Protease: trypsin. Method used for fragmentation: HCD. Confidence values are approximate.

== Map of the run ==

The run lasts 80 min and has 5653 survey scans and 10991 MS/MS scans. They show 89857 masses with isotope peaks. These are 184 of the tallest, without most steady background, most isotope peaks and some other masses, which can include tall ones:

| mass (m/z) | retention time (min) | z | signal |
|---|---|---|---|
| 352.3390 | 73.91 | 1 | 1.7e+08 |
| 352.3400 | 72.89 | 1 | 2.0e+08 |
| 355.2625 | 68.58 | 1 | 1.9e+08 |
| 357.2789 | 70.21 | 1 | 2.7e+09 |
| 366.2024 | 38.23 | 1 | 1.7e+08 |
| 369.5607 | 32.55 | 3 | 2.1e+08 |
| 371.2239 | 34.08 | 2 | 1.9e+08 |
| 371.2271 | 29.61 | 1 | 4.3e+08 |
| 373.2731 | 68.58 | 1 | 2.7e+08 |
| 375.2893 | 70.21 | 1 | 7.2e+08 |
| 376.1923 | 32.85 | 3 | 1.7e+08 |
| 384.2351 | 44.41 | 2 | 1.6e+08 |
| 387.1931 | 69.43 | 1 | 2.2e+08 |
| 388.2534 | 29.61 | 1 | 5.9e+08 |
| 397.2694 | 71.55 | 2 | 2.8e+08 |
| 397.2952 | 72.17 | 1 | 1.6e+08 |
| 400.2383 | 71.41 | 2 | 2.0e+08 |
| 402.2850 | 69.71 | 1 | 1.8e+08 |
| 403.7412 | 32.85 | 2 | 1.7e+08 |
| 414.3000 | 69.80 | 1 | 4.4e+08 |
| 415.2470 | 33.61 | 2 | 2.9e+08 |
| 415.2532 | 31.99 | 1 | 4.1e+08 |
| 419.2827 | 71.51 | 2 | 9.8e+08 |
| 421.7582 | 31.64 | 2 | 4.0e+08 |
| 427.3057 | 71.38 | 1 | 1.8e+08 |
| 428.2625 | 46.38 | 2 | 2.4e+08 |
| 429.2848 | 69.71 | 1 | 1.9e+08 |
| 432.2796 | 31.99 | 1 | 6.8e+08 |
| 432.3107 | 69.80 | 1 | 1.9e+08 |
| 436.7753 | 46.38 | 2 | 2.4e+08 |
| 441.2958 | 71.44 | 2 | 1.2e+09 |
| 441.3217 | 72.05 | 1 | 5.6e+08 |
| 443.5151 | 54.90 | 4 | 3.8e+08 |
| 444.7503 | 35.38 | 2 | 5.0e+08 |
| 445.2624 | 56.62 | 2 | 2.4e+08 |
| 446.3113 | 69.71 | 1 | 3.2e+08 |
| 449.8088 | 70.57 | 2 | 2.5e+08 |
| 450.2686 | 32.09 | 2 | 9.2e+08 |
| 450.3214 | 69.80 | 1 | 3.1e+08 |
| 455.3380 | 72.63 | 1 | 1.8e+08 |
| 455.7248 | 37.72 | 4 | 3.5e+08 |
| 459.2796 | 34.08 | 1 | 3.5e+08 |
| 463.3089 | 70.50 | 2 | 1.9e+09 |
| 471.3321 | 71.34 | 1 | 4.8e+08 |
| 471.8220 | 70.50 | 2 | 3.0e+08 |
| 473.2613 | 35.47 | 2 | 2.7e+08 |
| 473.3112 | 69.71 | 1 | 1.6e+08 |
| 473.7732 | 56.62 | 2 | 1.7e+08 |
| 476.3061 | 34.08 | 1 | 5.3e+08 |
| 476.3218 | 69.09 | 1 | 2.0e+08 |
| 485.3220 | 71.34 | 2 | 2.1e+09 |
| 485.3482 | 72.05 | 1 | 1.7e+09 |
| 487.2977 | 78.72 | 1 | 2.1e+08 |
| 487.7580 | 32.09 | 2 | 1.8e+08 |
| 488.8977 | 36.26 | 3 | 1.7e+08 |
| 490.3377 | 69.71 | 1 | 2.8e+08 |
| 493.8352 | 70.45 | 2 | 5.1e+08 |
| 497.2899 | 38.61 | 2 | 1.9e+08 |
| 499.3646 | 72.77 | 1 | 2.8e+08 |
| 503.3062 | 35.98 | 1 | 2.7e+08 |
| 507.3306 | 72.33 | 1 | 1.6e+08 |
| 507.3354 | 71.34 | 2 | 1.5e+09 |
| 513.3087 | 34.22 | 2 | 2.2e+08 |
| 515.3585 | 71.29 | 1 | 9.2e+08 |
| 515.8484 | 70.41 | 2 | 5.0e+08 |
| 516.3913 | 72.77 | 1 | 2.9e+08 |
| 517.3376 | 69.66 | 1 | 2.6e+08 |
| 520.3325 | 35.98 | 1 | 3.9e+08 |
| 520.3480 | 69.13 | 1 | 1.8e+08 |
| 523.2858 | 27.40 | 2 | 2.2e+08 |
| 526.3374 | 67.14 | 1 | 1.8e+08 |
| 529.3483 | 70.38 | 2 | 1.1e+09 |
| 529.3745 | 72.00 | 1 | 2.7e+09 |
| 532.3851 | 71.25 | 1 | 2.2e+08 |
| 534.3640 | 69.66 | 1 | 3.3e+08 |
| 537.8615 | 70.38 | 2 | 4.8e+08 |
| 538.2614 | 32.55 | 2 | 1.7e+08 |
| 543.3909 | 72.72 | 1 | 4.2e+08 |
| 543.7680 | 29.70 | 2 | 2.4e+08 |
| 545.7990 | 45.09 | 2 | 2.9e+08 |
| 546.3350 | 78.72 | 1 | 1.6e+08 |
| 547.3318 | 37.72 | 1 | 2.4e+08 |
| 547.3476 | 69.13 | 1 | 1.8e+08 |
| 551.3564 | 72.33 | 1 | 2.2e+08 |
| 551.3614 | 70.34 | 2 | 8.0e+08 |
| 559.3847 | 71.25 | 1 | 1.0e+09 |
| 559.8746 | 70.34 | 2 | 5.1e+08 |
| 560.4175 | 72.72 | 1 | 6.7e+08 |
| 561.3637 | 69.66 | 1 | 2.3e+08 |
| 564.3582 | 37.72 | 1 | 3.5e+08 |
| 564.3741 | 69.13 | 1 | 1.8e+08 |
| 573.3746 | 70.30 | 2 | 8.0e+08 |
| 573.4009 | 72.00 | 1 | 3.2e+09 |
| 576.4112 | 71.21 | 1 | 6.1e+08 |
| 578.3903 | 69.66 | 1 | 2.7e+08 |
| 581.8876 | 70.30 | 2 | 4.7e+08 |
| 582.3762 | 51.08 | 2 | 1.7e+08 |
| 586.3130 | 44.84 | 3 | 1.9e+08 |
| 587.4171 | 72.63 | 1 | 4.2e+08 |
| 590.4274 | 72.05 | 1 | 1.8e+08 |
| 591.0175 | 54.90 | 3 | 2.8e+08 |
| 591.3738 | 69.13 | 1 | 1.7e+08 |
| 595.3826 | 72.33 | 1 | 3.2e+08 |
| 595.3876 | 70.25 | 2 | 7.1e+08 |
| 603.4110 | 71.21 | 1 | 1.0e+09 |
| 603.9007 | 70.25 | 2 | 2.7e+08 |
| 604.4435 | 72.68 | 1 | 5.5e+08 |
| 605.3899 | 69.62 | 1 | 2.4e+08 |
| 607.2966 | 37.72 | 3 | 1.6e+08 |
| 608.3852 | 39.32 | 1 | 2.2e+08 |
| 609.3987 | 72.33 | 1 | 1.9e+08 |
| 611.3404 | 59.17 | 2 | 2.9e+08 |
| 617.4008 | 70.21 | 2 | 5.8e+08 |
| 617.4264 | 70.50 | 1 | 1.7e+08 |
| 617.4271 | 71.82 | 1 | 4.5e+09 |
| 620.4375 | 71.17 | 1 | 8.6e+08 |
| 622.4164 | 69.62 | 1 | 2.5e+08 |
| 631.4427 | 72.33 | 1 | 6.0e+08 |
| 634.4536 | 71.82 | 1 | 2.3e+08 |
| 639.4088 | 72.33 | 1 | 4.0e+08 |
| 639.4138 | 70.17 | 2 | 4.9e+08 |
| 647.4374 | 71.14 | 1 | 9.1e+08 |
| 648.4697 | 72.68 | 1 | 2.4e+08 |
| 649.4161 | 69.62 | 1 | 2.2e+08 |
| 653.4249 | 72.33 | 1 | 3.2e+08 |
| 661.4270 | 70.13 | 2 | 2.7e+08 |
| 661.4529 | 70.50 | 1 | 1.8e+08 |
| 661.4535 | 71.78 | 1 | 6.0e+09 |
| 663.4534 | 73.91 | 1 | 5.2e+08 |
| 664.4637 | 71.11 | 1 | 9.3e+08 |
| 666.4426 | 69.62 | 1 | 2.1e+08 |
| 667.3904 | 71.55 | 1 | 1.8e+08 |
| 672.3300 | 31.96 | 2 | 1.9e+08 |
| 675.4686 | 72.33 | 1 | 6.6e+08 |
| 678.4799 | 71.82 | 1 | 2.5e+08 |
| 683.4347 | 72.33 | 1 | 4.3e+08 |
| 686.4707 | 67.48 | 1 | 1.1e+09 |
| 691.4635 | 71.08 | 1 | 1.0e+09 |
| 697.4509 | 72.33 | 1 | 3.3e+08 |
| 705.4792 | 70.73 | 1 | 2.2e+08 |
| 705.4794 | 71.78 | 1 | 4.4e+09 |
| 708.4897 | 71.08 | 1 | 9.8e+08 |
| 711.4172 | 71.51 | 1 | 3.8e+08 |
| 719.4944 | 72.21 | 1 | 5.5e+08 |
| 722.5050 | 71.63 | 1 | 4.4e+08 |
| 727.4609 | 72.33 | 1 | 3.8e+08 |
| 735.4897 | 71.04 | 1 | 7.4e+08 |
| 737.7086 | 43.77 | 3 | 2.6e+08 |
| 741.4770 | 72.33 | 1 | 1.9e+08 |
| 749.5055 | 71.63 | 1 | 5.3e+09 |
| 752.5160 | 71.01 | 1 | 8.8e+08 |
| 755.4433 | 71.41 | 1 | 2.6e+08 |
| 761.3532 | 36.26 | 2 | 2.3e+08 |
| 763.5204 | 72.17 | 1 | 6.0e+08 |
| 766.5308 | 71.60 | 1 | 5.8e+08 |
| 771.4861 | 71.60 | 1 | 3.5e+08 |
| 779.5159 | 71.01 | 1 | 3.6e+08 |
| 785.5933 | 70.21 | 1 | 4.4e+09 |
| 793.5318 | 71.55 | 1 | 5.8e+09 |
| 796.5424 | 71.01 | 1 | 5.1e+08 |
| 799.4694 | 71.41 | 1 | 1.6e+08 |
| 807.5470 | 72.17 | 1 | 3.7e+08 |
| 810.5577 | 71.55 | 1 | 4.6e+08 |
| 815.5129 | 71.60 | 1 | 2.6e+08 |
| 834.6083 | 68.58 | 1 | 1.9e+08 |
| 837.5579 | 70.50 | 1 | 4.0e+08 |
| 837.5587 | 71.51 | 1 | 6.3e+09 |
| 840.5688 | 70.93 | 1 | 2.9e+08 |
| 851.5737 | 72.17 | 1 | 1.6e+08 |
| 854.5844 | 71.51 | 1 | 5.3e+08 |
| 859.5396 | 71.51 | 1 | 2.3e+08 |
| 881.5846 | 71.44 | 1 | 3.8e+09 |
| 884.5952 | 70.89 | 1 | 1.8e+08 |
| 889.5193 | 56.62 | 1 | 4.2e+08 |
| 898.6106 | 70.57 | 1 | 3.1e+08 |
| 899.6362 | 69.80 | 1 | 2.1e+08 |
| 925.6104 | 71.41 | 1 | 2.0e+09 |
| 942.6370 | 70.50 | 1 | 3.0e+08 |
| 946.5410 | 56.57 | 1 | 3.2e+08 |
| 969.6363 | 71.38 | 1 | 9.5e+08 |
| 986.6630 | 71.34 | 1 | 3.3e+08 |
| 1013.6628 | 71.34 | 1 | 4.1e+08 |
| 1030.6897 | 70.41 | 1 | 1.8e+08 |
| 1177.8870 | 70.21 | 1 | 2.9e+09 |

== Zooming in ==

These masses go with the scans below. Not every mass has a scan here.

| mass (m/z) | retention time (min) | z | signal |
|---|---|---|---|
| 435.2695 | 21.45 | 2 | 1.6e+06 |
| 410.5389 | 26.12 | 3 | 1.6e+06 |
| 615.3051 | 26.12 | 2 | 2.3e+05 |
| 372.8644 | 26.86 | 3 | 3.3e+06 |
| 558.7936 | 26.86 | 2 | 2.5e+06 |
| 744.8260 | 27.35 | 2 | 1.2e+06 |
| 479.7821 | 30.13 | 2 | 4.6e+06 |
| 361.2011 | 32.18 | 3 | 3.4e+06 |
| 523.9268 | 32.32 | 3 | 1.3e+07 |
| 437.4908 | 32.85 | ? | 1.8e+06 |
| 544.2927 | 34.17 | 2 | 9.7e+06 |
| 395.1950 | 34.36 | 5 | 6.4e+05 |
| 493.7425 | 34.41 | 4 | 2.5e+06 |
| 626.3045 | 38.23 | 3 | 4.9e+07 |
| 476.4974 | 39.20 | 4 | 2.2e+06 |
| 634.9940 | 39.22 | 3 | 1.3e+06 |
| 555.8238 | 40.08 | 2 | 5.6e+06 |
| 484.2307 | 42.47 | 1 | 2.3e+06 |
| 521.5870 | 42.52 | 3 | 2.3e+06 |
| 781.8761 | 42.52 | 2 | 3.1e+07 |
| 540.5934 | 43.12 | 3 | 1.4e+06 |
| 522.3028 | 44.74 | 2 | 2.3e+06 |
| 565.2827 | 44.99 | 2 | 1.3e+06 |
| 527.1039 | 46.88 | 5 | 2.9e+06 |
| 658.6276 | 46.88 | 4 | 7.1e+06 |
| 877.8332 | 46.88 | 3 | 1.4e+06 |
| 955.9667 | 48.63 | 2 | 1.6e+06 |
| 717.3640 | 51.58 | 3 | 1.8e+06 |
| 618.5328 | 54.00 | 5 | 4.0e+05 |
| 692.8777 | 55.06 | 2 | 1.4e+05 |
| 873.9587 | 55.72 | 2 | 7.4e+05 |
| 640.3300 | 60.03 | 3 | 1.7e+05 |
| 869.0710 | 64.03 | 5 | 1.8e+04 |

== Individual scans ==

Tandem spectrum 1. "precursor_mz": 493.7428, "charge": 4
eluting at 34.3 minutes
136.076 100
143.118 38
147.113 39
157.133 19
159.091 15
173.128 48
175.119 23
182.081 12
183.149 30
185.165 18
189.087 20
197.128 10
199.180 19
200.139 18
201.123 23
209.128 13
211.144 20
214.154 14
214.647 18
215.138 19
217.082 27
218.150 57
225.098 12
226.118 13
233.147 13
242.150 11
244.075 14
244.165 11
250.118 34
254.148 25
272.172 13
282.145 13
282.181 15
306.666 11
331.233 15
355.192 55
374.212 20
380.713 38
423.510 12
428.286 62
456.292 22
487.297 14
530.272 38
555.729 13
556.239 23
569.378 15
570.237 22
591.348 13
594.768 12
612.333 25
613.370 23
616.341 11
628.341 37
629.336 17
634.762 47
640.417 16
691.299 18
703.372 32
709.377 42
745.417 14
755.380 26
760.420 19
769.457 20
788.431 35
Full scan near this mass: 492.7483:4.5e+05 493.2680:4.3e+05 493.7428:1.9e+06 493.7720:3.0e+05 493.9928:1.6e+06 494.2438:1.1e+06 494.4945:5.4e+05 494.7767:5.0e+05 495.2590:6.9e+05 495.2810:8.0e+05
Identified fragments:
136.076,immonium Y
147.113,y1+
159.091,immonium W
200.139,y2-H2O+
201.123,y2-NH3+
214.647,y4++
218.150,y2+
225.098,b5-H2O++
282.181,internal PIA
331.233,y3+
423.510,b11+++
428.286,y4+
570.237,b10++
591.348,y5+
634.762,b11++
691.299,b12++
Match: ASHNGPDHWHELYPIAK
Match confidence: 0.90
Alternatives: none

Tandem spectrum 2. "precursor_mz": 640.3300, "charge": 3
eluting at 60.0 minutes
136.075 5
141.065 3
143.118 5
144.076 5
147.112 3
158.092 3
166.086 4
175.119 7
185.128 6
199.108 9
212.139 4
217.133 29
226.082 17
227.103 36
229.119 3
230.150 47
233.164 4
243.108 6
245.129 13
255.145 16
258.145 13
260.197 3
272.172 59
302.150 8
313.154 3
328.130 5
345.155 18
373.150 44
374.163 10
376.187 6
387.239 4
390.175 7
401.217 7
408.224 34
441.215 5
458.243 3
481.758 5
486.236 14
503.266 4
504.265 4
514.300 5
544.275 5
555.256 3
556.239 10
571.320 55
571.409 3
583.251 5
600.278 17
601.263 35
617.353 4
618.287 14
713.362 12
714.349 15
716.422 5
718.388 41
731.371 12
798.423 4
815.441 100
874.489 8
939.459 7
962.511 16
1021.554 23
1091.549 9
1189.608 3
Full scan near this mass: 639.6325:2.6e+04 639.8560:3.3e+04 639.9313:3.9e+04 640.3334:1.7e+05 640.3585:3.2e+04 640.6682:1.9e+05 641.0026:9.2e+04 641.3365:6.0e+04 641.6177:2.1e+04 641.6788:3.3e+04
Identified fragments:
158.092,a1+
175.119,y1+
199.108,internal PE-CO
217.133,internal FP-CO
226.082,b2-NH3+
227.103,internal PE
229.119,internal ID
243.108,b2+
245.129,internal FP
255.145,y2-NH3+
272.172,y2+
302.150,internal PFG
373.150,b3-NH3+
376.187,internal FID
390.175,b3+
401.217,y3+
408.224,y7++
481.758,y8++
486.236,b4-NH3+
503.266,b4+
514.300,y4+
544.275,internal PFGLE
571.320,y5+
600.278,b5-H2O+
601.263,b5-NH3+
618.287,b5+
713.362,b6-H2O+
714.349,b6-NH3+
718.388,y6+
731.371,b6+
798.423,y7-NH3+
815.441,y7+
939.459,b8-H2O+
962.511,y8+
1091.549,y9+
Match: [Carbamidomethyl]-QGFIDLPEFPFGLEPR
Match confidence: 0.40
Alternatives: none of these (prob. 0.60)

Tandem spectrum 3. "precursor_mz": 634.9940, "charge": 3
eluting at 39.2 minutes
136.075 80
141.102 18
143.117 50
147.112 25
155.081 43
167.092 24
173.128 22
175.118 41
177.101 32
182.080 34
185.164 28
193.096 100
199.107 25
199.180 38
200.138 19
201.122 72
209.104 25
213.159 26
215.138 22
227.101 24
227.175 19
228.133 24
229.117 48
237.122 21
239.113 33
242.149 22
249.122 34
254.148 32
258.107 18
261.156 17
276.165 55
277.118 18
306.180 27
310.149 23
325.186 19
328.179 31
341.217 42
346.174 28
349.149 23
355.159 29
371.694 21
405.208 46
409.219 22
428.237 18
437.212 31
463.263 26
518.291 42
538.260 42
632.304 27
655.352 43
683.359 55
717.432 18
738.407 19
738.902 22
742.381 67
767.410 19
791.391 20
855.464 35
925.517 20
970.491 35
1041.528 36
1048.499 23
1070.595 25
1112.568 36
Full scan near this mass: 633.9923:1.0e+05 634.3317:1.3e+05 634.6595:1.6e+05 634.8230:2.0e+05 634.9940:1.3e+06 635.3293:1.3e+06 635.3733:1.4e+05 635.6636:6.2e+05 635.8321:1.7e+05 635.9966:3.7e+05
Identified fragments:
175.118,y1+
201.122,a2+
228.133,internal GVA
229.117,b2+
242.149,internal VAA
254.148,internal PGV
258.107,internal AAD
276.165,y2+
310.149,internal AHT
325.186,internal PGVA
328.179,y5++
371.694,y6++
405.208,y3+
409.219,a4+
428.237,y7++
437.212,b4+
518.291,y4+
538.260,b5+
655.352,y5+
683.359,y13++
742.381,y6+
855.464,y7+
970.491,y8+
1041.528,y9+
1048.499,b11+
1112.568,y10+
Match: DIAHTPGVAADLSHIETR
Match confidence: 0.99
Alternatives: none

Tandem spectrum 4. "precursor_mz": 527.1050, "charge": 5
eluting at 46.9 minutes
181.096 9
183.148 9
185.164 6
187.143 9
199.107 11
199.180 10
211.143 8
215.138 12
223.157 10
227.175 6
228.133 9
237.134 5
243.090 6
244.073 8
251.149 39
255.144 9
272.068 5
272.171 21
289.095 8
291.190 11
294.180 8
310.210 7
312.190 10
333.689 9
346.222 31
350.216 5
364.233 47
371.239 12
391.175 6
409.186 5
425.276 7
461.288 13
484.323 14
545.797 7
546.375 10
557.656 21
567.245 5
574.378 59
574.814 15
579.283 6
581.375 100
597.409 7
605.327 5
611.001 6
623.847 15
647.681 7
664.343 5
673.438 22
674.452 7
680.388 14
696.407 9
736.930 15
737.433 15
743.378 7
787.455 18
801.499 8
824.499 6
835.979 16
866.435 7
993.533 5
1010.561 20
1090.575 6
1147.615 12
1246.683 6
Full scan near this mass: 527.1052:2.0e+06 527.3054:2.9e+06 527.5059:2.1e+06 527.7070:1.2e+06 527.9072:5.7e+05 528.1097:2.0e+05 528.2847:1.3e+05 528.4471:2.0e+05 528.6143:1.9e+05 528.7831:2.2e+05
Identified fragments:
181.096,internal PT-H2O
183.148,internal LP-CO
187.143,internal TL-CO
199.107,internal PT
199.180,internal LL-CO
211.143,internal LP
215.138,internal TL
223.157,a2+
227.175,internal LL
228.133,internal VQ
237.134,internal VH
251.149,b2+
255.144,y2-NH3+
272.171,y2+
289.095,internal QC[Carbamidomethyl]
291.190,y5++
294.180,internal PTL-H2O
310.210,internal PLV
312.190,internal PTL
346.222,b3-H2O+
350.216,internal IVH
364.233,b3+
371.239,y3+
425.276,internal PTLI
461.288,b4+
484.323,y4+
557.656,y15+++
581.375,y5+
611.001,y16+++
623.847,y11++
673.438,b6+
680.388,y12++
696.407,y6+
736.930,y13++
737.433,y13++ M+1
787.455,y14++
801.499,b7+
824.499,y7+
835.979,y15++
993.533,y9-NH3+
1010.561,y9+
1147.615,y10+
1246.683,y11+
Match: HLLPLVQC[Carbamidomethyl]PTLIVHGEKDPLVPR
Match confidence: 0.90
Alternatives: none

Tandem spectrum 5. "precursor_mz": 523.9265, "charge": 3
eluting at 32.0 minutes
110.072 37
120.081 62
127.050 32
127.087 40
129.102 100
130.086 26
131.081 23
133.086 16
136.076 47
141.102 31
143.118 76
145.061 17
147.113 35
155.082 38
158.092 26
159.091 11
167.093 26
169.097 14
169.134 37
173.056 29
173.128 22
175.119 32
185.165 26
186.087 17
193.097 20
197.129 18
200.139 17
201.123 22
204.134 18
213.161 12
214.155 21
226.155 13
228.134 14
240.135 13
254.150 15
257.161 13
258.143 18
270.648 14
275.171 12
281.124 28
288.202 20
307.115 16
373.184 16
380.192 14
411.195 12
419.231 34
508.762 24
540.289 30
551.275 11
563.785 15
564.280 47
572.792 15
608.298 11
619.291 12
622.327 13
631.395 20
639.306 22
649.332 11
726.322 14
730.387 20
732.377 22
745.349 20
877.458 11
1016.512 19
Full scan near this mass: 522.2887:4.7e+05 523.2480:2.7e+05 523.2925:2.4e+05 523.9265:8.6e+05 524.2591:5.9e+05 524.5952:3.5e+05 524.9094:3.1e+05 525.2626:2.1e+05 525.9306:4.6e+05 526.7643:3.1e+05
Identified fragments:
110.072,immonium H
120.081,immonium F
129.102,y1-H2O+
130.086,y1-NH3+
145.061,a2+
147.113,y1+
173.056,b2+
254.150,internal GPV
257.161,y2-H2O+
258.143,y2-NH3+
275.171,y2+
373.184,y5++
508.762,y8++
551.275,y4+
563.785,y9-H2O++
564.280,y9-NH3++
572.792,y9++
622.327,y10++
639.306,b12-H2O++
1016.512,y8+
Match: GDGPVQGTIH[Carbamidomethyl]FEQK
Match confidence: 0.60
Alternatives: GDGPVQGTIHFE[Carbamidomethyl]QK (prob. 0.15); none of these (prob. 0.25)

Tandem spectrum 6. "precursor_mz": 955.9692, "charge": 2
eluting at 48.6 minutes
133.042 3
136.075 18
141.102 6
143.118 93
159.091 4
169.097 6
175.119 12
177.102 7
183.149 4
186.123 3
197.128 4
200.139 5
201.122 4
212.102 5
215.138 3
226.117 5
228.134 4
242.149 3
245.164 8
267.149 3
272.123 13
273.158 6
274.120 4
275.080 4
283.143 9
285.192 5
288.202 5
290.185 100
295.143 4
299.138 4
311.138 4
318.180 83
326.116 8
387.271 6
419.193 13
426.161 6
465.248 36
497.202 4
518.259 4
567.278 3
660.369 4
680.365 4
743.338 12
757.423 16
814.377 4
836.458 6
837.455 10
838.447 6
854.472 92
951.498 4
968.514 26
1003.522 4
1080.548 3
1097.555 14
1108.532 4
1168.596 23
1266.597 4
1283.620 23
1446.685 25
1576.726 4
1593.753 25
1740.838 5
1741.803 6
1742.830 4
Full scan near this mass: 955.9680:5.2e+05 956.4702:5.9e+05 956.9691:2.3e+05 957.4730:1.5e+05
Identified fragments:
136.075,immonium Y
143.118,a1+
175.119,y1+
212.102,internal NP
267.149,internal FF-CO
283.143,internal FY-CO
288.202,y2+
290.185,a2+
295.143,internal FF
311.138,internal FY
318.180,b2+
387.271,y3+
465.248,b3+
497.202,internal FYDA
567.278,internal PPGSEV
660.369,y6+
743.338,b5+
757.423,y7+
814.377,b6+
836.458,y8-H2O+
854.472,y8+
968.514,y9+
1097.555,y10+
1168.596,y11+
1266.597,y12-NH3+
1283.620,y12+
1446.685,y13+
1576.726,y14-NH3+
1593.753,y14+
Match: [Carbamidomethyl]-IFFYDAENPPGSEVLR
Match confidence: 0.75
Alternatives: none of these (prob. 0.25)

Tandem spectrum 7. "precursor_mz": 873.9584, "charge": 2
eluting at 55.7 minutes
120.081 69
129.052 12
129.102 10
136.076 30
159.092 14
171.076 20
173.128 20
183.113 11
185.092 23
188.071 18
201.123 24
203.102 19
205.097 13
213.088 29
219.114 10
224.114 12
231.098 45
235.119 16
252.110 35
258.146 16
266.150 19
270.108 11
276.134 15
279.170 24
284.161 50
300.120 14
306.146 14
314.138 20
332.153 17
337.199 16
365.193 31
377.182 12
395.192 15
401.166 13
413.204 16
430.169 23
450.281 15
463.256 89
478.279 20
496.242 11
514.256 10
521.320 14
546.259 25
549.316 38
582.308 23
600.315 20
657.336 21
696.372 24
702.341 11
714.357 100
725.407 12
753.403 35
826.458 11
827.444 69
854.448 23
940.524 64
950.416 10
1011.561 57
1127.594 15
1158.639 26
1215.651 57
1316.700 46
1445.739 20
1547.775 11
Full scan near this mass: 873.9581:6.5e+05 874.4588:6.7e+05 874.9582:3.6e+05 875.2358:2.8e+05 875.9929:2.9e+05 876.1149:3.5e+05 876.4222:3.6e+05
Identified fragments:
120.081,immonium F
173.128,a2+
183.113,b2-H2O+
185.092,internal PS
201.123,b2+
203.102,internal TE-CO
205.097,internal GF
213.088,internal TE-H2O
219.114,internal FA
231.098,internal TE
235.119,internal HP
252.110,internal GGH
276.134,internal GFA
279.170,y2+
284.161,b3-H2O+
306.146,internal TGF
365.193,internal LGGH
377.182,internal TGFA
413.204,b4-H2O+
463.256,y4+
514.256,b5-H2O+
582.308,y5-H2O+
600.315,y5+
657.336,y6+
714.357,y7+
827.444,y8+
940.524,y9+
1011.561,y10+
1158.639,y11+
1215.651,y12+
1316.700,y13+
1445.739,y14+
Match: LSTETGFALLGGHPSFL
Match confidence: 0.99
Alternatives: none

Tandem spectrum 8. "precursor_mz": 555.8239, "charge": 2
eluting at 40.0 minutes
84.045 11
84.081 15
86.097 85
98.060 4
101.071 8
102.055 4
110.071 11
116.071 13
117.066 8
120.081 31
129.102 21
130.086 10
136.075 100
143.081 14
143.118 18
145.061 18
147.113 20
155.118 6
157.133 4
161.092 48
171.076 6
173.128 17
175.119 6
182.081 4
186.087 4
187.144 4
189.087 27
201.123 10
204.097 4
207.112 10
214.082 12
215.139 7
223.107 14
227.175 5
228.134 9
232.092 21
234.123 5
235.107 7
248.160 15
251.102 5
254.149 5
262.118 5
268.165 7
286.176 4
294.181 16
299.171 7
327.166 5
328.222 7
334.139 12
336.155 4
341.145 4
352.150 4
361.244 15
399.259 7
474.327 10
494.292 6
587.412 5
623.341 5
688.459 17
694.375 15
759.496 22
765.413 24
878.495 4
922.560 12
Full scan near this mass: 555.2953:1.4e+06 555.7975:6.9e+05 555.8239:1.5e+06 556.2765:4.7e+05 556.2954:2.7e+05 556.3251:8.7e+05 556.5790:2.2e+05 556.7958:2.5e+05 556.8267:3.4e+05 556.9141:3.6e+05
Identified fragments:
84.081,immonium K-NH3
86.097,immonium L/I
129.102,y1-H2O+
130.086,y1-NH3+
136.075,immonium Y
147.113,y1+
161.092,a2+
171.076,b2-H2O+
187.144,internal TI-CO
189.087,b2+
207.112,internal YA-CO
215.139,internal TI
223.107,internal SY-CO
227.175,internal II
235.107,internal YA
248.160,y2+
251.102,internal SY
268.165,internal ATI-H2O
286.176,internal ATI
328.222,internal TII
334.139,b3-H2O+
336.155,internal YAT
352.150,b3+
361.244,y3+
399.259,internal ATII
474.327,y4+
587.412,y5+
688.459,y6+
759.496,y7+
922.560,y8+
Match: TSYATIILTK
Match confidence: 0.99
Alternatives: none

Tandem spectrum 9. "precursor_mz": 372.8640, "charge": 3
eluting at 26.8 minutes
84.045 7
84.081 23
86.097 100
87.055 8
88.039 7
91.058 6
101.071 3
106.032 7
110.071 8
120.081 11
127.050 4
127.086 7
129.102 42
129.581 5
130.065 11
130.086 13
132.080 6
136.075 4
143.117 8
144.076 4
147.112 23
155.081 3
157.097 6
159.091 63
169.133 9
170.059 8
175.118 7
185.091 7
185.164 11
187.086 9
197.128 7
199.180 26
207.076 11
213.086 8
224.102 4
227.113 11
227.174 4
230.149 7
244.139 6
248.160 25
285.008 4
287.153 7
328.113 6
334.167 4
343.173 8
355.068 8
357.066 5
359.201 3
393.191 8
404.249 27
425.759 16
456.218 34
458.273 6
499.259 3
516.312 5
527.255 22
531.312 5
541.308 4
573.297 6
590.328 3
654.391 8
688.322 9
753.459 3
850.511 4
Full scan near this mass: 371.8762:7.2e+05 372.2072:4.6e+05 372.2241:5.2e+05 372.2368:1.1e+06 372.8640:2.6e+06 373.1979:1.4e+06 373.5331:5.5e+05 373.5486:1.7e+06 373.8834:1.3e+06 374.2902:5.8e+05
Identified fragments:
84.081,immonium K-NH3
88.039,immonium D
129.102,y1-H2O+
130.086,y1-NH3+
147.112,y1+
159.091,immonium W
227.113,b2-NH3+
230.149,y2-H2O+
244.139,b2+
248.160,y2+
287.153,y5-NH3++
343.173,internal WGV
404.249,y4+
456.218,b4+
499.259,a5+
527.255,b5+
573.297,y5-NH3+
590.328,y5+
Match: SRPDAWGVTK
Match confidence: 0.99
Alternatives: none

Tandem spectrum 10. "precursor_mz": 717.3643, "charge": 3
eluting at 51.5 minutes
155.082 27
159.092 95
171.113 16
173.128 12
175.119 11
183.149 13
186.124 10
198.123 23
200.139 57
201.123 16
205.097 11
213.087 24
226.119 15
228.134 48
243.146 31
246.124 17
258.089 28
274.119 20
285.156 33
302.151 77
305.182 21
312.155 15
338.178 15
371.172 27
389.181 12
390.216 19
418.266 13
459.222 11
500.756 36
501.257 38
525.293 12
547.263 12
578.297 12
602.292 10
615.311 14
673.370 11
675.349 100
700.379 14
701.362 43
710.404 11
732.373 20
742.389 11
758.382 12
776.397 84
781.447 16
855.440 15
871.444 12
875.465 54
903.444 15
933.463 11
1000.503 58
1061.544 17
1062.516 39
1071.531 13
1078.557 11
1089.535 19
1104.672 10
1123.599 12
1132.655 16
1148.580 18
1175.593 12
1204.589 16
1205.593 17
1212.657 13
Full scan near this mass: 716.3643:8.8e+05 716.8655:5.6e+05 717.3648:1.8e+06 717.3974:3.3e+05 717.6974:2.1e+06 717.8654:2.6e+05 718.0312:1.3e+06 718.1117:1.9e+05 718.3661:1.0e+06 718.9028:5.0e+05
Identified fragments:
155.082,internal PG
159.092,immonium W
200.139,y2-H2O+
201.123,y2-NH3+
205.097,internal GF
213.087,internal PD
226.119,b2-NH3+
243.146,b2+
246.124,internal SW-CO
258.089,internal PC[Carbamidomethyl]
274.119,internal SW
302.151,internal PGF
305.182,y3+
312.155,internal PDV
338.178,y6++
389.181,internal PGFS
390.216,b3+
418.266,y4+
459.222,internal FPDV
578.297,y5+
602.292,b5+
673.370,a6+
675.349,y6+
701.362,b6+
758.382,y7-H2O+
776.397,y7+
855.440,b8+
875.465,y8+
1061.544,y9+
1071.531,b10-H2O+
1089.535,b10+
1148.580,y10+
Match: [Carbamidomethyl]-GKFPDVPGFSWVTPC[Carbamidomethyl]ISAK
Match confidence: 0.70
Alternatives: none of these (prob. 0.30)

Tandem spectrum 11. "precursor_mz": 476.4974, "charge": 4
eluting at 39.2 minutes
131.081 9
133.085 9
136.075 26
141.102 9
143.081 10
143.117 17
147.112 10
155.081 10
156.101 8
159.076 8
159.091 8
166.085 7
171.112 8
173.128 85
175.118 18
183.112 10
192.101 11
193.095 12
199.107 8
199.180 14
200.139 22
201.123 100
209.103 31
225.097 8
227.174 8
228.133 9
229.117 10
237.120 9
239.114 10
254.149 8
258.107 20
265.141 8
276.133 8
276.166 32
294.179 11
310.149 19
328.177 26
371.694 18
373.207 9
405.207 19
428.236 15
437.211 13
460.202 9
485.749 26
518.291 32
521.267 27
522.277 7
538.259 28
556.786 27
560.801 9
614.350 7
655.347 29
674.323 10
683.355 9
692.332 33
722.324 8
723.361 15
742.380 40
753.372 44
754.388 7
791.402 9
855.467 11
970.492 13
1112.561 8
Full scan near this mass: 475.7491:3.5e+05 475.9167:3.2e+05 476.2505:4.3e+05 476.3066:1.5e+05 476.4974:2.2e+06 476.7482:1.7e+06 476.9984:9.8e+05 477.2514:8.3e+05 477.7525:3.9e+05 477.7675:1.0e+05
Same neutral mass as scan 3, at another charge and at about the same time. Shared peaks include that scan's y5++, y6+, y6++, y7+, y7++, y8+, y10+ and y13++.
Identified fragments:
143.081,internal AA
143.117,internal VA-CO
155.081,internal PG
171.112,internal VA
175.118,y1+
199.107,internal TP
201.123,a2+
209.103,internal AH
225.097,internal SH
228.133,internal GVA
229.117,b2+
239.114,internal HT
254.149,internal PGV
258.107,internal AAD
276.166,y2+
310.149,internal AHT
328.177,y5++
371.694,y6++
405.207,y3+
428.236,y7++
437.211,b4+
485.749,y8++
518.291,y4+
521.267,y9++
538.259,b5+
556.786,y10++
655.347,y5+
674.323,b7-H2O+
683.355,y13++
692.332,b7+
742.380,y6+
791.402,b8+
855.467,y7+
970.492,y8+
1112.561,y10+
Match: DIAHTPGVAADLSHIETR
Match confidence: 0.99
Alternatives: none

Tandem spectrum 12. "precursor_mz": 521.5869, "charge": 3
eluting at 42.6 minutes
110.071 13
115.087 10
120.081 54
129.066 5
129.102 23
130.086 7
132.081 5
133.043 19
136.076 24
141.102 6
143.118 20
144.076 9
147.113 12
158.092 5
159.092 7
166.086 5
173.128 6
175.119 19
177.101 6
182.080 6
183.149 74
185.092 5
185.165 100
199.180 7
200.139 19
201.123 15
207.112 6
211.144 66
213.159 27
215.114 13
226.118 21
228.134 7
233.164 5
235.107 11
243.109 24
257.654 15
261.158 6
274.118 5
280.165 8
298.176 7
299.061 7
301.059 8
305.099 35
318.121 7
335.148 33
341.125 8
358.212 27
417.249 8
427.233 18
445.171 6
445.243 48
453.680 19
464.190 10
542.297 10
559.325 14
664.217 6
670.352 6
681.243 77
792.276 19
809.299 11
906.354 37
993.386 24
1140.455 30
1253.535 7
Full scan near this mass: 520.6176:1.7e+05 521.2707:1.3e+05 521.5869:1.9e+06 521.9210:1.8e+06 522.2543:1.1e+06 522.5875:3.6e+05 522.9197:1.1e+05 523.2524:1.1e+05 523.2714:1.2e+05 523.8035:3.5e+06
Identified fragments:
120.081,immonium F
133.043,immonium C(cam)
158.092,y1-NH3+
175.119,y1+
183.149,internal IP-CO
185.092,internal SP
185.165,a2+
207.112,internal FS-CO
211.144,internal IP
213.159,b2+
226.118,internal PQ
233.164,internal LF-CO
235.107,internal FS
261.158,internal LF
318.121,y2-NH3+
335.148,y2+
341.125,y5++
358.212,internal PLF
445.171,y7-NH3++
445.243,internal PLFS
453.680,y7++
464.190,y3+
542.297,internal PLFSP
664.217,y5-NH3+
670.352,internal PLFSPQ
681.243,y5+
792.276,y6-NH3+
809.299,y6+
906.354,y7+
993.386,y8+
1140.455,y9+
1253.535,y10+
Match: VIPLFSPQC[Carbamidomethyl]GEC[Carbamidomethyl]R
Match confidence: 0.99
Alternatives: none

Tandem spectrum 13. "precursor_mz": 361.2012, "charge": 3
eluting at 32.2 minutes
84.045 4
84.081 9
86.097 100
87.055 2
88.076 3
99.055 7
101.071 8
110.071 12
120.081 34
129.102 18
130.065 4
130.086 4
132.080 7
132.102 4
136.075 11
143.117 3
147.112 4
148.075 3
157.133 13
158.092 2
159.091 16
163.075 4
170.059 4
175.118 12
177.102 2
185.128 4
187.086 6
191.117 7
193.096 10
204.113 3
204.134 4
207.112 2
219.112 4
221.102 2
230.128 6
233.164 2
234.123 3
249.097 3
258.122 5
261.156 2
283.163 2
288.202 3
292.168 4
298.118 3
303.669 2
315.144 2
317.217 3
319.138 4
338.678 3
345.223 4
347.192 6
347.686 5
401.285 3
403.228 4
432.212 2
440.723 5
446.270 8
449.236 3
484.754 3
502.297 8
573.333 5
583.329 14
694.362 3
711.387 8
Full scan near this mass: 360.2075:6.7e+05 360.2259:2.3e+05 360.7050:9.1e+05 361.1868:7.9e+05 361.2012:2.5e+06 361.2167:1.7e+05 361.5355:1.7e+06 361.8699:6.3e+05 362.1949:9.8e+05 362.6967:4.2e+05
Identified fragments:
84.045,immonium Q-NH3
86.097,immonium L/I
101.071,immonium Q
110.071,immonium H
157.133,a2+
158.092,y1-NH3+
159.091,immonium W
175.118,y1+
185.128,b2+
230.128,internal AW-CO
258.122,internal AW
283.163,y5-H2O++
288.202,y2+
292.168,y5++
315.144,internal WQ
345.223,y3+
347.192,y6-H2O++
347.686,y6-NH3++
440.723,y7-NH3++
446.270,y4+
449.236,y7++
484.754,y8++
583.329,y5+
694.362,y6-NH3+
711.387,y6+
Match: LAWQHTGLR
Match confidence: 0.99
Alternatives: none

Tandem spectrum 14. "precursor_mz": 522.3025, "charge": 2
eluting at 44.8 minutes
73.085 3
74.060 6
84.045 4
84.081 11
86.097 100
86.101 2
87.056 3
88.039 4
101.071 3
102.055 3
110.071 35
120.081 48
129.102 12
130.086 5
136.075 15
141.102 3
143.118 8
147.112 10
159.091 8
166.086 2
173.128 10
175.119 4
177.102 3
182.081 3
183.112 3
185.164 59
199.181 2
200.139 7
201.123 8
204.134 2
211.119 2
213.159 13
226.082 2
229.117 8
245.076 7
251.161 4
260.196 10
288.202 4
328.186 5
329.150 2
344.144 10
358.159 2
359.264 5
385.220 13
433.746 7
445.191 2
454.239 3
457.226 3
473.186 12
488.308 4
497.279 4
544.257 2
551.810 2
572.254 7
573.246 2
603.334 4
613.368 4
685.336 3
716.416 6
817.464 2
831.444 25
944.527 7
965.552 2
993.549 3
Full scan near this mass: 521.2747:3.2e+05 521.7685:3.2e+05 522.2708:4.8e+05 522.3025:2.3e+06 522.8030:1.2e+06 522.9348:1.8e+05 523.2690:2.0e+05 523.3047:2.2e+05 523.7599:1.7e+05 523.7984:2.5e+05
Identified fragments:
84.045,immonium E-H2O
84.081,immonium K-NH3
86.097,immonium L/I
88.039,immonium D
102.055,immonium E
129.102,y1-H2O+
130.086,y1-NH3+
147.112,y1+
185.164,a2+
201.123,internal LD-CO
213.159,b2+
229.117,internal LD
245.076,internal DE
260.196,y2+
328.186,b3+
344.144,internal DLD
358.159,internal LDE
359.264,y3+
457.226,internal LDLD
473.186,internal DLDE
488.308,y4+
603.334,y5+
685.336,b6+
716.416,y6+
831.444,y7+
944.527,y8+
Match: VLDLDEVIK
Match confidence: 0.99
Alternatives: none

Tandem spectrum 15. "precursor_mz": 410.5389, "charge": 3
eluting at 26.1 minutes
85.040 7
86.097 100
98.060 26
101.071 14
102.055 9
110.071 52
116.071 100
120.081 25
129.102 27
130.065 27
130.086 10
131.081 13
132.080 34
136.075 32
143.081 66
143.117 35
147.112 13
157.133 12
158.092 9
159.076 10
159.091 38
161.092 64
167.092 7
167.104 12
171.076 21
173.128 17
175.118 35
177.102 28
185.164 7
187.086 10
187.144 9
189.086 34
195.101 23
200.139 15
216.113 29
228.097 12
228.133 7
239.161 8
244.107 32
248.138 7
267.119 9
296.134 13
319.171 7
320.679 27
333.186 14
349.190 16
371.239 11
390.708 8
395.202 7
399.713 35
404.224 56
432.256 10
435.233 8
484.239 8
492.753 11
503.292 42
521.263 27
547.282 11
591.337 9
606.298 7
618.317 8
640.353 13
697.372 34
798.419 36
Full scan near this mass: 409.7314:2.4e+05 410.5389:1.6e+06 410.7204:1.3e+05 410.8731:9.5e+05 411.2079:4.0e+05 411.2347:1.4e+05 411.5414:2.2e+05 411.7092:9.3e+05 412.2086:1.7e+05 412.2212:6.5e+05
Identified fragments:
110.071,immonium H
131.081,internal TG-CO
158.092,y1-NH3+
159.076,internal TG
159.091,immonium W
161.092,a2+
171.076,b2-H2O+
175.118,y1+
189.086,b2+
216.113,internal GW-CO
228.097,b3-H2O+
228.133,internal VAG
244.107,internal GW
296.134,internal TGH
320.679,y6++
333.186,y3+
349.190,y7++
390.708,y8-H2O++
395.202,internal TGHV
399.713,y8++
404.224,y4+
484.239,y9-NH3++
492.753,y9++
503.292,y5+
521.263,y10++
640.353,y6+
697.372,y7+
798.419,y8+
Match: STGWTGHVAGTR
Match confidence: 0.99
Alternatives: none

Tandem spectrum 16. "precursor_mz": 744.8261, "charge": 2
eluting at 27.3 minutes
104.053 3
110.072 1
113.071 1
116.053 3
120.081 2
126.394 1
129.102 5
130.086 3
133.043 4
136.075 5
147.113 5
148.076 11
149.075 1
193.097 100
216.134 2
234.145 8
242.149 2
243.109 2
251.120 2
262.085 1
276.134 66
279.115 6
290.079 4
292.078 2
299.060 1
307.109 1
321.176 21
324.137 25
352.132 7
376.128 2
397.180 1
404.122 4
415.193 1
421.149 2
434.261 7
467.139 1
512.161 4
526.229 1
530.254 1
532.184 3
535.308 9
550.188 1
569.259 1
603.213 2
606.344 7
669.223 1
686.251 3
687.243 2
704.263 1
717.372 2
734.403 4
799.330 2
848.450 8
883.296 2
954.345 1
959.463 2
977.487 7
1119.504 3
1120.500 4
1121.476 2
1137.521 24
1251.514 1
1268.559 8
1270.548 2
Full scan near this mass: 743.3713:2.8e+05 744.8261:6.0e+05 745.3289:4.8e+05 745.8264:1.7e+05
Identified fragments:
104.053,immonium M
129.102,y1-H2O+
130.086,y1-NH3+
133.043,immonium C(cam)
136.075,immonium Y
147.113,y1+
193.097,a1+
216.134,y2-H2O+
234.145,y2+
243.109,internal NQ
262.085,internal C[Carbamidomethyl]E-CO
290.079,internal C[Carbamidomethyl]E
292.078,internal MC[Carbamidomethyl]
321.176,y3+
324.137,a2+
352.132,b2+
404.122,internal C[Carbamidomethyl]EN
415.193,internal NQAT
434.261,y4+
512.161,b3+
532.184,internal C[Carbamidomethyl]ENQ
535.308,y5+
569.259,y10++
606.344,y6+
717.372,y7-NH3+
734.403,y7+
848.450,y8+
954.345,b7+
977.487,y9+
1119.504,y10-H2O+
1120.500,y10-NH3+
1137.521,y10+
1268.559,y11+
Match: [Carbamidomethyl]-YMC[Carbamidomethyl]ENQATISSK
Match confidence: 0.70
Alternatives: none of these (prob. 0.30)

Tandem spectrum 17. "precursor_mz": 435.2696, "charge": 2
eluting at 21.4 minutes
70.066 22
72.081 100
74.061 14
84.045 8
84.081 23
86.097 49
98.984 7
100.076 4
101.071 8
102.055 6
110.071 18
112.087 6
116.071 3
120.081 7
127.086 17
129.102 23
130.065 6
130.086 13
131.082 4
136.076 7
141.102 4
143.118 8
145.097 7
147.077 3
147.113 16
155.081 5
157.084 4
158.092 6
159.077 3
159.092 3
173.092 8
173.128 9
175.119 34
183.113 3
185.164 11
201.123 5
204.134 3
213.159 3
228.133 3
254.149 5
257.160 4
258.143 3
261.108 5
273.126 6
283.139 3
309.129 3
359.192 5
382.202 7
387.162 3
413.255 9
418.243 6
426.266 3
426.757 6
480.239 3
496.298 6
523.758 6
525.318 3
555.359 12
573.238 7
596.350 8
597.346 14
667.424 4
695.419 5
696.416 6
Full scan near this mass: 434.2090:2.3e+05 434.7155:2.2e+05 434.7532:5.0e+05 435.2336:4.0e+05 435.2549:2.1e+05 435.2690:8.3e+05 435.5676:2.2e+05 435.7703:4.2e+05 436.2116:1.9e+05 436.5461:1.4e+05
Identified fragments: nothing assigned
Match: no reliable match

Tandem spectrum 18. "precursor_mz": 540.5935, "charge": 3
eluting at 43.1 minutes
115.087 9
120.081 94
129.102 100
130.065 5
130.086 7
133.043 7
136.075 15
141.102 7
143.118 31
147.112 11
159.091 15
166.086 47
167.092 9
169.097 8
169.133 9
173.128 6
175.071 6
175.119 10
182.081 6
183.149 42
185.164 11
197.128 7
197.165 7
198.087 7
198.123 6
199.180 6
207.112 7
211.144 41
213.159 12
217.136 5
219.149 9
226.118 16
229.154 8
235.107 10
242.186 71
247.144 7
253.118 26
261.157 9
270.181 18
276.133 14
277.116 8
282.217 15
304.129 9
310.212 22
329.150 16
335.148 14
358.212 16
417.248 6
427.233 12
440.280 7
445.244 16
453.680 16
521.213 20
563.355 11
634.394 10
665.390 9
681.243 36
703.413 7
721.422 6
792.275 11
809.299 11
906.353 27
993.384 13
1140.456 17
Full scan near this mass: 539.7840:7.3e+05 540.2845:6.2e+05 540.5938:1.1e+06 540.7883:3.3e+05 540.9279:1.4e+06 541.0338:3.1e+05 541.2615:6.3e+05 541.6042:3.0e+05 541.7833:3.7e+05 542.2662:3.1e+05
Identified fragments:
120.081,immonium F
129.102,a1+
133.043,immonium C(cam)
175.119,y1+
183.149,internal IP-CO
198.123,internal PQ-CO
207.112,internal FS-CO
211.144,internal IP
226.118,internal PQ
235.107,internal FS
242.186,a2+
261.157,internal LF
270.181,b2+
335.148,y2+
358.212,internal PLF
445.244,internal PLFS
453.680,y7++
521.213,y4+
681.243,y5+
792.275,y6-NH3+
809.299,y6+
906.353,y7+
993.384,y8+
1140.456,y9+
Match: [Carbamidomethyl]-VIPLFSPQC[Carbamidomethyl]GEC[Carbamidomethyl]R
Match confidence: 0.40
Alternatives: none of these (prob. 0.60)

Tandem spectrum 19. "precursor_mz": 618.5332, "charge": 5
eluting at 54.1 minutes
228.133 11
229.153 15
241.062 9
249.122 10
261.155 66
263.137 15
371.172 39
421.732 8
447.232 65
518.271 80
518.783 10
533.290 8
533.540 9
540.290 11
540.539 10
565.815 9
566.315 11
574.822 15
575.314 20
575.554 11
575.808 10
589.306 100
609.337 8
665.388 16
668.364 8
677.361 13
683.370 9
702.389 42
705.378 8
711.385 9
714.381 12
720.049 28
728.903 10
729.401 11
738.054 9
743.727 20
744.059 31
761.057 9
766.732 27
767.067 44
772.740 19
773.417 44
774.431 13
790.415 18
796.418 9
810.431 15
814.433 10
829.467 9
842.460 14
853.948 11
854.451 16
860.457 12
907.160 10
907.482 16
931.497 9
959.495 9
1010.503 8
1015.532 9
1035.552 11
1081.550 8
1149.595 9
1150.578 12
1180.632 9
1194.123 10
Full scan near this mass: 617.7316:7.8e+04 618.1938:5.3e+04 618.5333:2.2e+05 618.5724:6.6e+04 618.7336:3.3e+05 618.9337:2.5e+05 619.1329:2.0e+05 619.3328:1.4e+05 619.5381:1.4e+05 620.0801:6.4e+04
Identified fragments:
261.155,y3+
371.172,b3+
421.732,y9-H2O++
447.232,y4+
518.271,y5+
565.815,b9-H2O++
566.315,b9-NH3++
574.822,b9++
589.306,y6+
609.337,b10-H2O++
665.388,internal PRPWK
677.361,b17+++
702.389,y7+
720.049,b18+++
728.903,y15++
729.401,y15++ M+1
743.727,b19+++
744.059,b19+++ M+1
772.740,b20+++
773.417,y8+
796.418,b21+++
810.431,y16++
842.460,y9-H2O+
853.948,y17++
854.451,y17++ M+1
860.457,y9+
931.497,y10+
1015.532,b17++
1035.552,b8+
1149.595,b20-H2O++
1194.123,b21++
Match: C[Carbamidomethyl]PLPRPWKLSFSYGRALQASALAAWGGK
Match confidence: 0.99
Alternatives: none

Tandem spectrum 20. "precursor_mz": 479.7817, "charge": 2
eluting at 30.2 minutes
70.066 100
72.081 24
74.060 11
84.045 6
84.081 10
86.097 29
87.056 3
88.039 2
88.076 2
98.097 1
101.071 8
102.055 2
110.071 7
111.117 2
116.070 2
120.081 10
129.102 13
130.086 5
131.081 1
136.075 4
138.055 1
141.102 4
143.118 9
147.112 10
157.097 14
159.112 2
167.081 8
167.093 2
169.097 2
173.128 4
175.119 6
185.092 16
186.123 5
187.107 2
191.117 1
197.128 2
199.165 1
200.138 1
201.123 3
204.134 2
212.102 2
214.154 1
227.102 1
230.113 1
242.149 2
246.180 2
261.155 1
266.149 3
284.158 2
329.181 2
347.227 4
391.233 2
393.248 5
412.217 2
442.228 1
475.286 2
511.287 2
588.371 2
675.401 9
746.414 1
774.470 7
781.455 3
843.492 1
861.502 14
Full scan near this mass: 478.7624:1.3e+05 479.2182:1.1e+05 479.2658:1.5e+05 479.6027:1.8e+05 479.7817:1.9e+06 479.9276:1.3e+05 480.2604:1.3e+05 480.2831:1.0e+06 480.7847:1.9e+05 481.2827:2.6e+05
Identified fragments:
70.066,immonium P
72.081,immonium V
74.060,immonium T
84.045,immonium Q-NH3
84.081,immonium K-NH3
86.097,immonium L/I
101.071,immonium Q
129.102,y1-H2O+
130.086,y1-NH3+
147.112,y1+
157.097,a2+
159.112,internal SV-CO
167.081,b2-H2O+
169.097,internal SV-H2O
173.128,internal SL-CO
185.092,b2+
187.107,internal SV
201.123,internal SL
212.102,internal QT-H2O
214.154,internal LQ-CO
230.113,internal QT
242.149,internal LQ
246.180,y2+
266.149,b3-H2O+
284.158,b3+
329.181,internal SLQ
347.227,y3+
475.286,y4+
588.371,y5+
675.401,y6+
774.470,y7+
843.492,y8-H2O+
861.502,y8+
Match: PSVSLQTVK
Match confidence: 0.99
Alternatives: none

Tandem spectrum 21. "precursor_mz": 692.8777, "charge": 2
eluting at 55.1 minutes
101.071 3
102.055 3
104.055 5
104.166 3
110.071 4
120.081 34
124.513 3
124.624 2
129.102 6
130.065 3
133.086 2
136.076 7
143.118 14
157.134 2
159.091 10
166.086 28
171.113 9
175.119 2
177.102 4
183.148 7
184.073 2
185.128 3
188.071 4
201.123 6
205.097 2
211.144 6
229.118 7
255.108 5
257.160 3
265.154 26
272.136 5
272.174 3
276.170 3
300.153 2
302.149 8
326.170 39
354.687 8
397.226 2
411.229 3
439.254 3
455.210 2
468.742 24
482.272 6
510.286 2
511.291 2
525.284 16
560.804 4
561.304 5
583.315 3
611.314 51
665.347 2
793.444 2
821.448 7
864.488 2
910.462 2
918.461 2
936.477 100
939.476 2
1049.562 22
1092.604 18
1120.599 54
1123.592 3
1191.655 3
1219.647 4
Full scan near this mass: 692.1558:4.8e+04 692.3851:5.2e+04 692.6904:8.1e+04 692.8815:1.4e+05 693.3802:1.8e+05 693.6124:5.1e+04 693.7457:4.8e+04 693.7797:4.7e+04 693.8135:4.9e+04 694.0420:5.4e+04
Identified fragments:
102.055,immonium E
120.081,immonium F
143.118,internal AV-CO
157.134,internal LA-CO
166.086,y1+
171.113,internal AV
183.148,internal PI-CO
185.128,internal LA
201.123,internal LD-CO
211.144,internal PI
229.118,internal LD
255.108,b2-NH3+
265.154,y2+
272.136,b2+
300.153,internal DLA
326.170,internal PLD
354.687,b6++
411.229,b7++
439.254,internal PLDL
455.210,internal EPLD
468.742,b8++
482.272,b4+
525.284,b9++
560.804,b10++
561.304,b10++ M+1
583.315,a5+
611.314,b5+
665.347,internal PIEPLD
821.448,b7+
918.461,b8-H2O+
936.477,b8+
1049.562,b9+
1092.604,a10+
1120.599,b10+
Match: DRPIEPLDLAVF
Match confidence: 0.99
Alternatives: none

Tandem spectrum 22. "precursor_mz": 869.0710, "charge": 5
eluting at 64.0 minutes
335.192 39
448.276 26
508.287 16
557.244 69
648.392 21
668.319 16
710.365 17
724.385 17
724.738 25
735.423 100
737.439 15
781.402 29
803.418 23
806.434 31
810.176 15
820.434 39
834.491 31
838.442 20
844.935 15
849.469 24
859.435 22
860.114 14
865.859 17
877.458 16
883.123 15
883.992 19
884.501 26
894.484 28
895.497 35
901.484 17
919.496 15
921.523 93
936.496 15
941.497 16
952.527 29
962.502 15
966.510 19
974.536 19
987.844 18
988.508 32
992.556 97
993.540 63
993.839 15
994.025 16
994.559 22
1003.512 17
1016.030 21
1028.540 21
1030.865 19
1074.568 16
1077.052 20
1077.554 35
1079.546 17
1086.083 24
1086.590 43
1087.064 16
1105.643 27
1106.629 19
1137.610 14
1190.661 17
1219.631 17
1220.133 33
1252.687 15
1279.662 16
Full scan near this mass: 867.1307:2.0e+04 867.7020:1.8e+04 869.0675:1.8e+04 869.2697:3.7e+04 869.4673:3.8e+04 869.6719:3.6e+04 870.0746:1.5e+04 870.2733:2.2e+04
Identified fragments:
335.192,y3+
448.276,y4+
508.287,b4+
648.392,y6+
668.319,b5+
735.423,y7+
781.402,b6+
820.434,b14++
834.491,y8+
883.992,y17++
884.501,y17++ M+1
894.484,b7+
901.484,y26+++
921.523,y9+
952.527,y18++
987.844,b27+++
992.556,y10+
1077.052,b19-H2O++
1077.554,b19-H2O++ M+1
1079.546,b29+++
1086.083,p++++
1105.643,y11+
1219.631,b22++
1220.133,b22++ M+1
Match: [Carbamidomethyl]-LLSHC[Carbamidomethyl]LLVTLASHHPADFTPAVHASLDKFLASVSTVLTSK
Match confidence: 0.15
Alternatives: [Carbamidomethyl]-LLSHC[Carbamidomethyl]LLVTLASHHPADFTPAVHASLDKFIASVSTVLTSK (prob. 0.15); LLSH[Carbamidomethyl]C[Carbamidomethyl]LLVTLASHHPADFTPAVHASLDKFLASVSTVLTSK (prob. 0.10); none of these (prob. 0.60)

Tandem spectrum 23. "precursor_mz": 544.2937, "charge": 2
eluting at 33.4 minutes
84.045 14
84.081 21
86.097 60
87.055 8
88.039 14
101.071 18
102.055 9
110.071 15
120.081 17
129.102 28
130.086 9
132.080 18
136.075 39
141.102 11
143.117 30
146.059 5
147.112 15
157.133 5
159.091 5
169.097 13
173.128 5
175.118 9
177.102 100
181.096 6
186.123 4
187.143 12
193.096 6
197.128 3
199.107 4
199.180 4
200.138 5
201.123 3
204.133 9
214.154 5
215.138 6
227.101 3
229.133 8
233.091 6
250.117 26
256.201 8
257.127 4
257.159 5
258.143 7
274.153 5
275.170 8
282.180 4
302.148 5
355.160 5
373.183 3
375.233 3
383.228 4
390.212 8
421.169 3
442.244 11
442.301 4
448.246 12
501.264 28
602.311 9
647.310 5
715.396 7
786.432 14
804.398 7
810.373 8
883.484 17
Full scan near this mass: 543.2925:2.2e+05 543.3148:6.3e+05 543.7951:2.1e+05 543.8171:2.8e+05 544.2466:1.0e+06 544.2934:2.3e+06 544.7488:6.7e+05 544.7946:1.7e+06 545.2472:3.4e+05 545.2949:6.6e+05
Identified fragments:
84.045,immonium E-H2O
84.081,immonium K-NH3
86.097,immonium L/I
101.071,immonium Q
102.055,immonium E
120.081,immonium F
129.102,y1-H2O+
130.086,y1-NH3+
141.102,internal PA-CO
147.112,y1+
169.097,internal PA
177.102,a1+
181.096,internal TP-H2O
187.143,internal LT-CO
197.128,internal LT-H2O
199.107,internal TP
215.138,internal LT
227.101,internal PE
257.159,y2-H2O+
258.143,y2-NH3+
274.153,a2+
275.170,y2+
282.180,internal PAL
302.148,b2+
355.160,internal PEQ
373.183,b3+
383.228,internal PALT
442.244,y8++
501.264,y4+
602.311,y5+
715.396,y6+
786.432,y7+
883.484,y8+
Match: [Carbamidomethyl]-FPALTPEQK
Match confidence: 0.85
Alternatives: none of these (prob. 0.15)

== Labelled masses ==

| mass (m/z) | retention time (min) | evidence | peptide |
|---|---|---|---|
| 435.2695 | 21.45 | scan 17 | unknown |
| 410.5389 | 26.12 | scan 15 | STGWTGHVAGTR |
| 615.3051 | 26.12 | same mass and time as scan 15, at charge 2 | STGWTGHVAGTR |
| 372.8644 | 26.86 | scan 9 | SRPDAWGVTK |
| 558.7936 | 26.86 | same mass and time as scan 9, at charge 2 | SRPDAWGVTK |
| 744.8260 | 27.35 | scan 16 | [Carbamidomethyl]-YMC[Carbamidomethyl]ENQATISSK (uncertain) |
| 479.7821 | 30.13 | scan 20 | PSVSLQTVK |
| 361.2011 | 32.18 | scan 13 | LAWQHTGLR |
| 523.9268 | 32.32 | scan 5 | GDGPVQGTIH[Carbamidomethyl]FEQK (uncertain) |
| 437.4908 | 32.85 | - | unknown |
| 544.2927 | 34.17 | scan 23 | [Carbamidomethyl]-FPALTPEQK |
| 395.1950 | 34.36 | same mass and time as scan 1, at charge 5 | ASHNGPDHWHELYPIAK |
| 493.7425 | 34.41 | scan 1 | ASHNGPDHWHELYPIAK |
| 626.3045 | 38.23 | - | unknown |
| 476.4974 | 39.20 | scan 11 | DIAHTPGVAADLSHIETR |
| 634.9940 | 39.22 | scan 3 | DIAHTPGVAADLSHIETR |
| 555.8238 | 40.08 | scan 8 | TSYATIILTK |
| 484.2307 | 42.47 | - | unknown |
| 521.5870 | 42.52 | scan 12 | VIPLFSPQC[Carbamidomethyl]GEC[Carbamidomethyl]R |
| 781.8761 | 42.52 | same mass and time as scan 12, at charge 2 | VIPLFSPQC[Carbamidomethyl]GEC[Carbamidomethyl]R |
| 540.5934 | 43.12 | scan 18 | [Carbamidomethyl]-VIPLFSPQC[Carbamidomethyl]GEC[Carbamidomethyl]R (only a guess) |
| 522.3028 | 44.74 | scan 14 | VLDLDEVIK |
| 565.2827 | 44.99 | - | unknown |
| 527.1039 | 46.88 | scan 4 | HLLPLVQC[Carbamidomethyl]PTLIVHGEKDPLVPR |
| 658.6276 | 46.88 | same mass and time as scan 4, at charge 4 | HLLPLVQC[Carbamidomethyl]PTLIVHGEKDPLVPR |
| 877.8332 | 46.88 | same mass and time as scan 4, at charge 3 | HLLPLVQC[Carbamidomethyl]PTLIVHGEKDPLVPR |
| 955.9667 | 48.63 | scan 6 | [Carbamidomethyl]-IFFYDAENPPGSEVLR (uncertain) |
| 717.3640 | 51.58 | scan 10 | [Carbamidomethyl]-GKFPDVPGFSWVTPC[Carbamidomethyl]ISAK (uncertain) |
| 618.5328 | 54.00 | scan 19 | C[Carbamidomethyl]PLPRPWKLSFSYGRALQASALAAWGGK |
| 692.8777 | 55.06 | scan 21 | DRPIEPLDLAVF |
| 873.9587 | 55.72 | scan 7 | LSTETGFALLGGHPSFL |
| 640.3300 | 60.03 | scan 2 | [Carbamidomethyl]-QGFIDLPEFPFGLEPR (only a guess) |
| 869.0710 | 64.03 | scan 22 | [Carbamidomethyl]-LLSHC[Carbamidomethyl]LLVTLASHHPADFTPAVHASLDKFLASVSTVLTSK (only a guess) |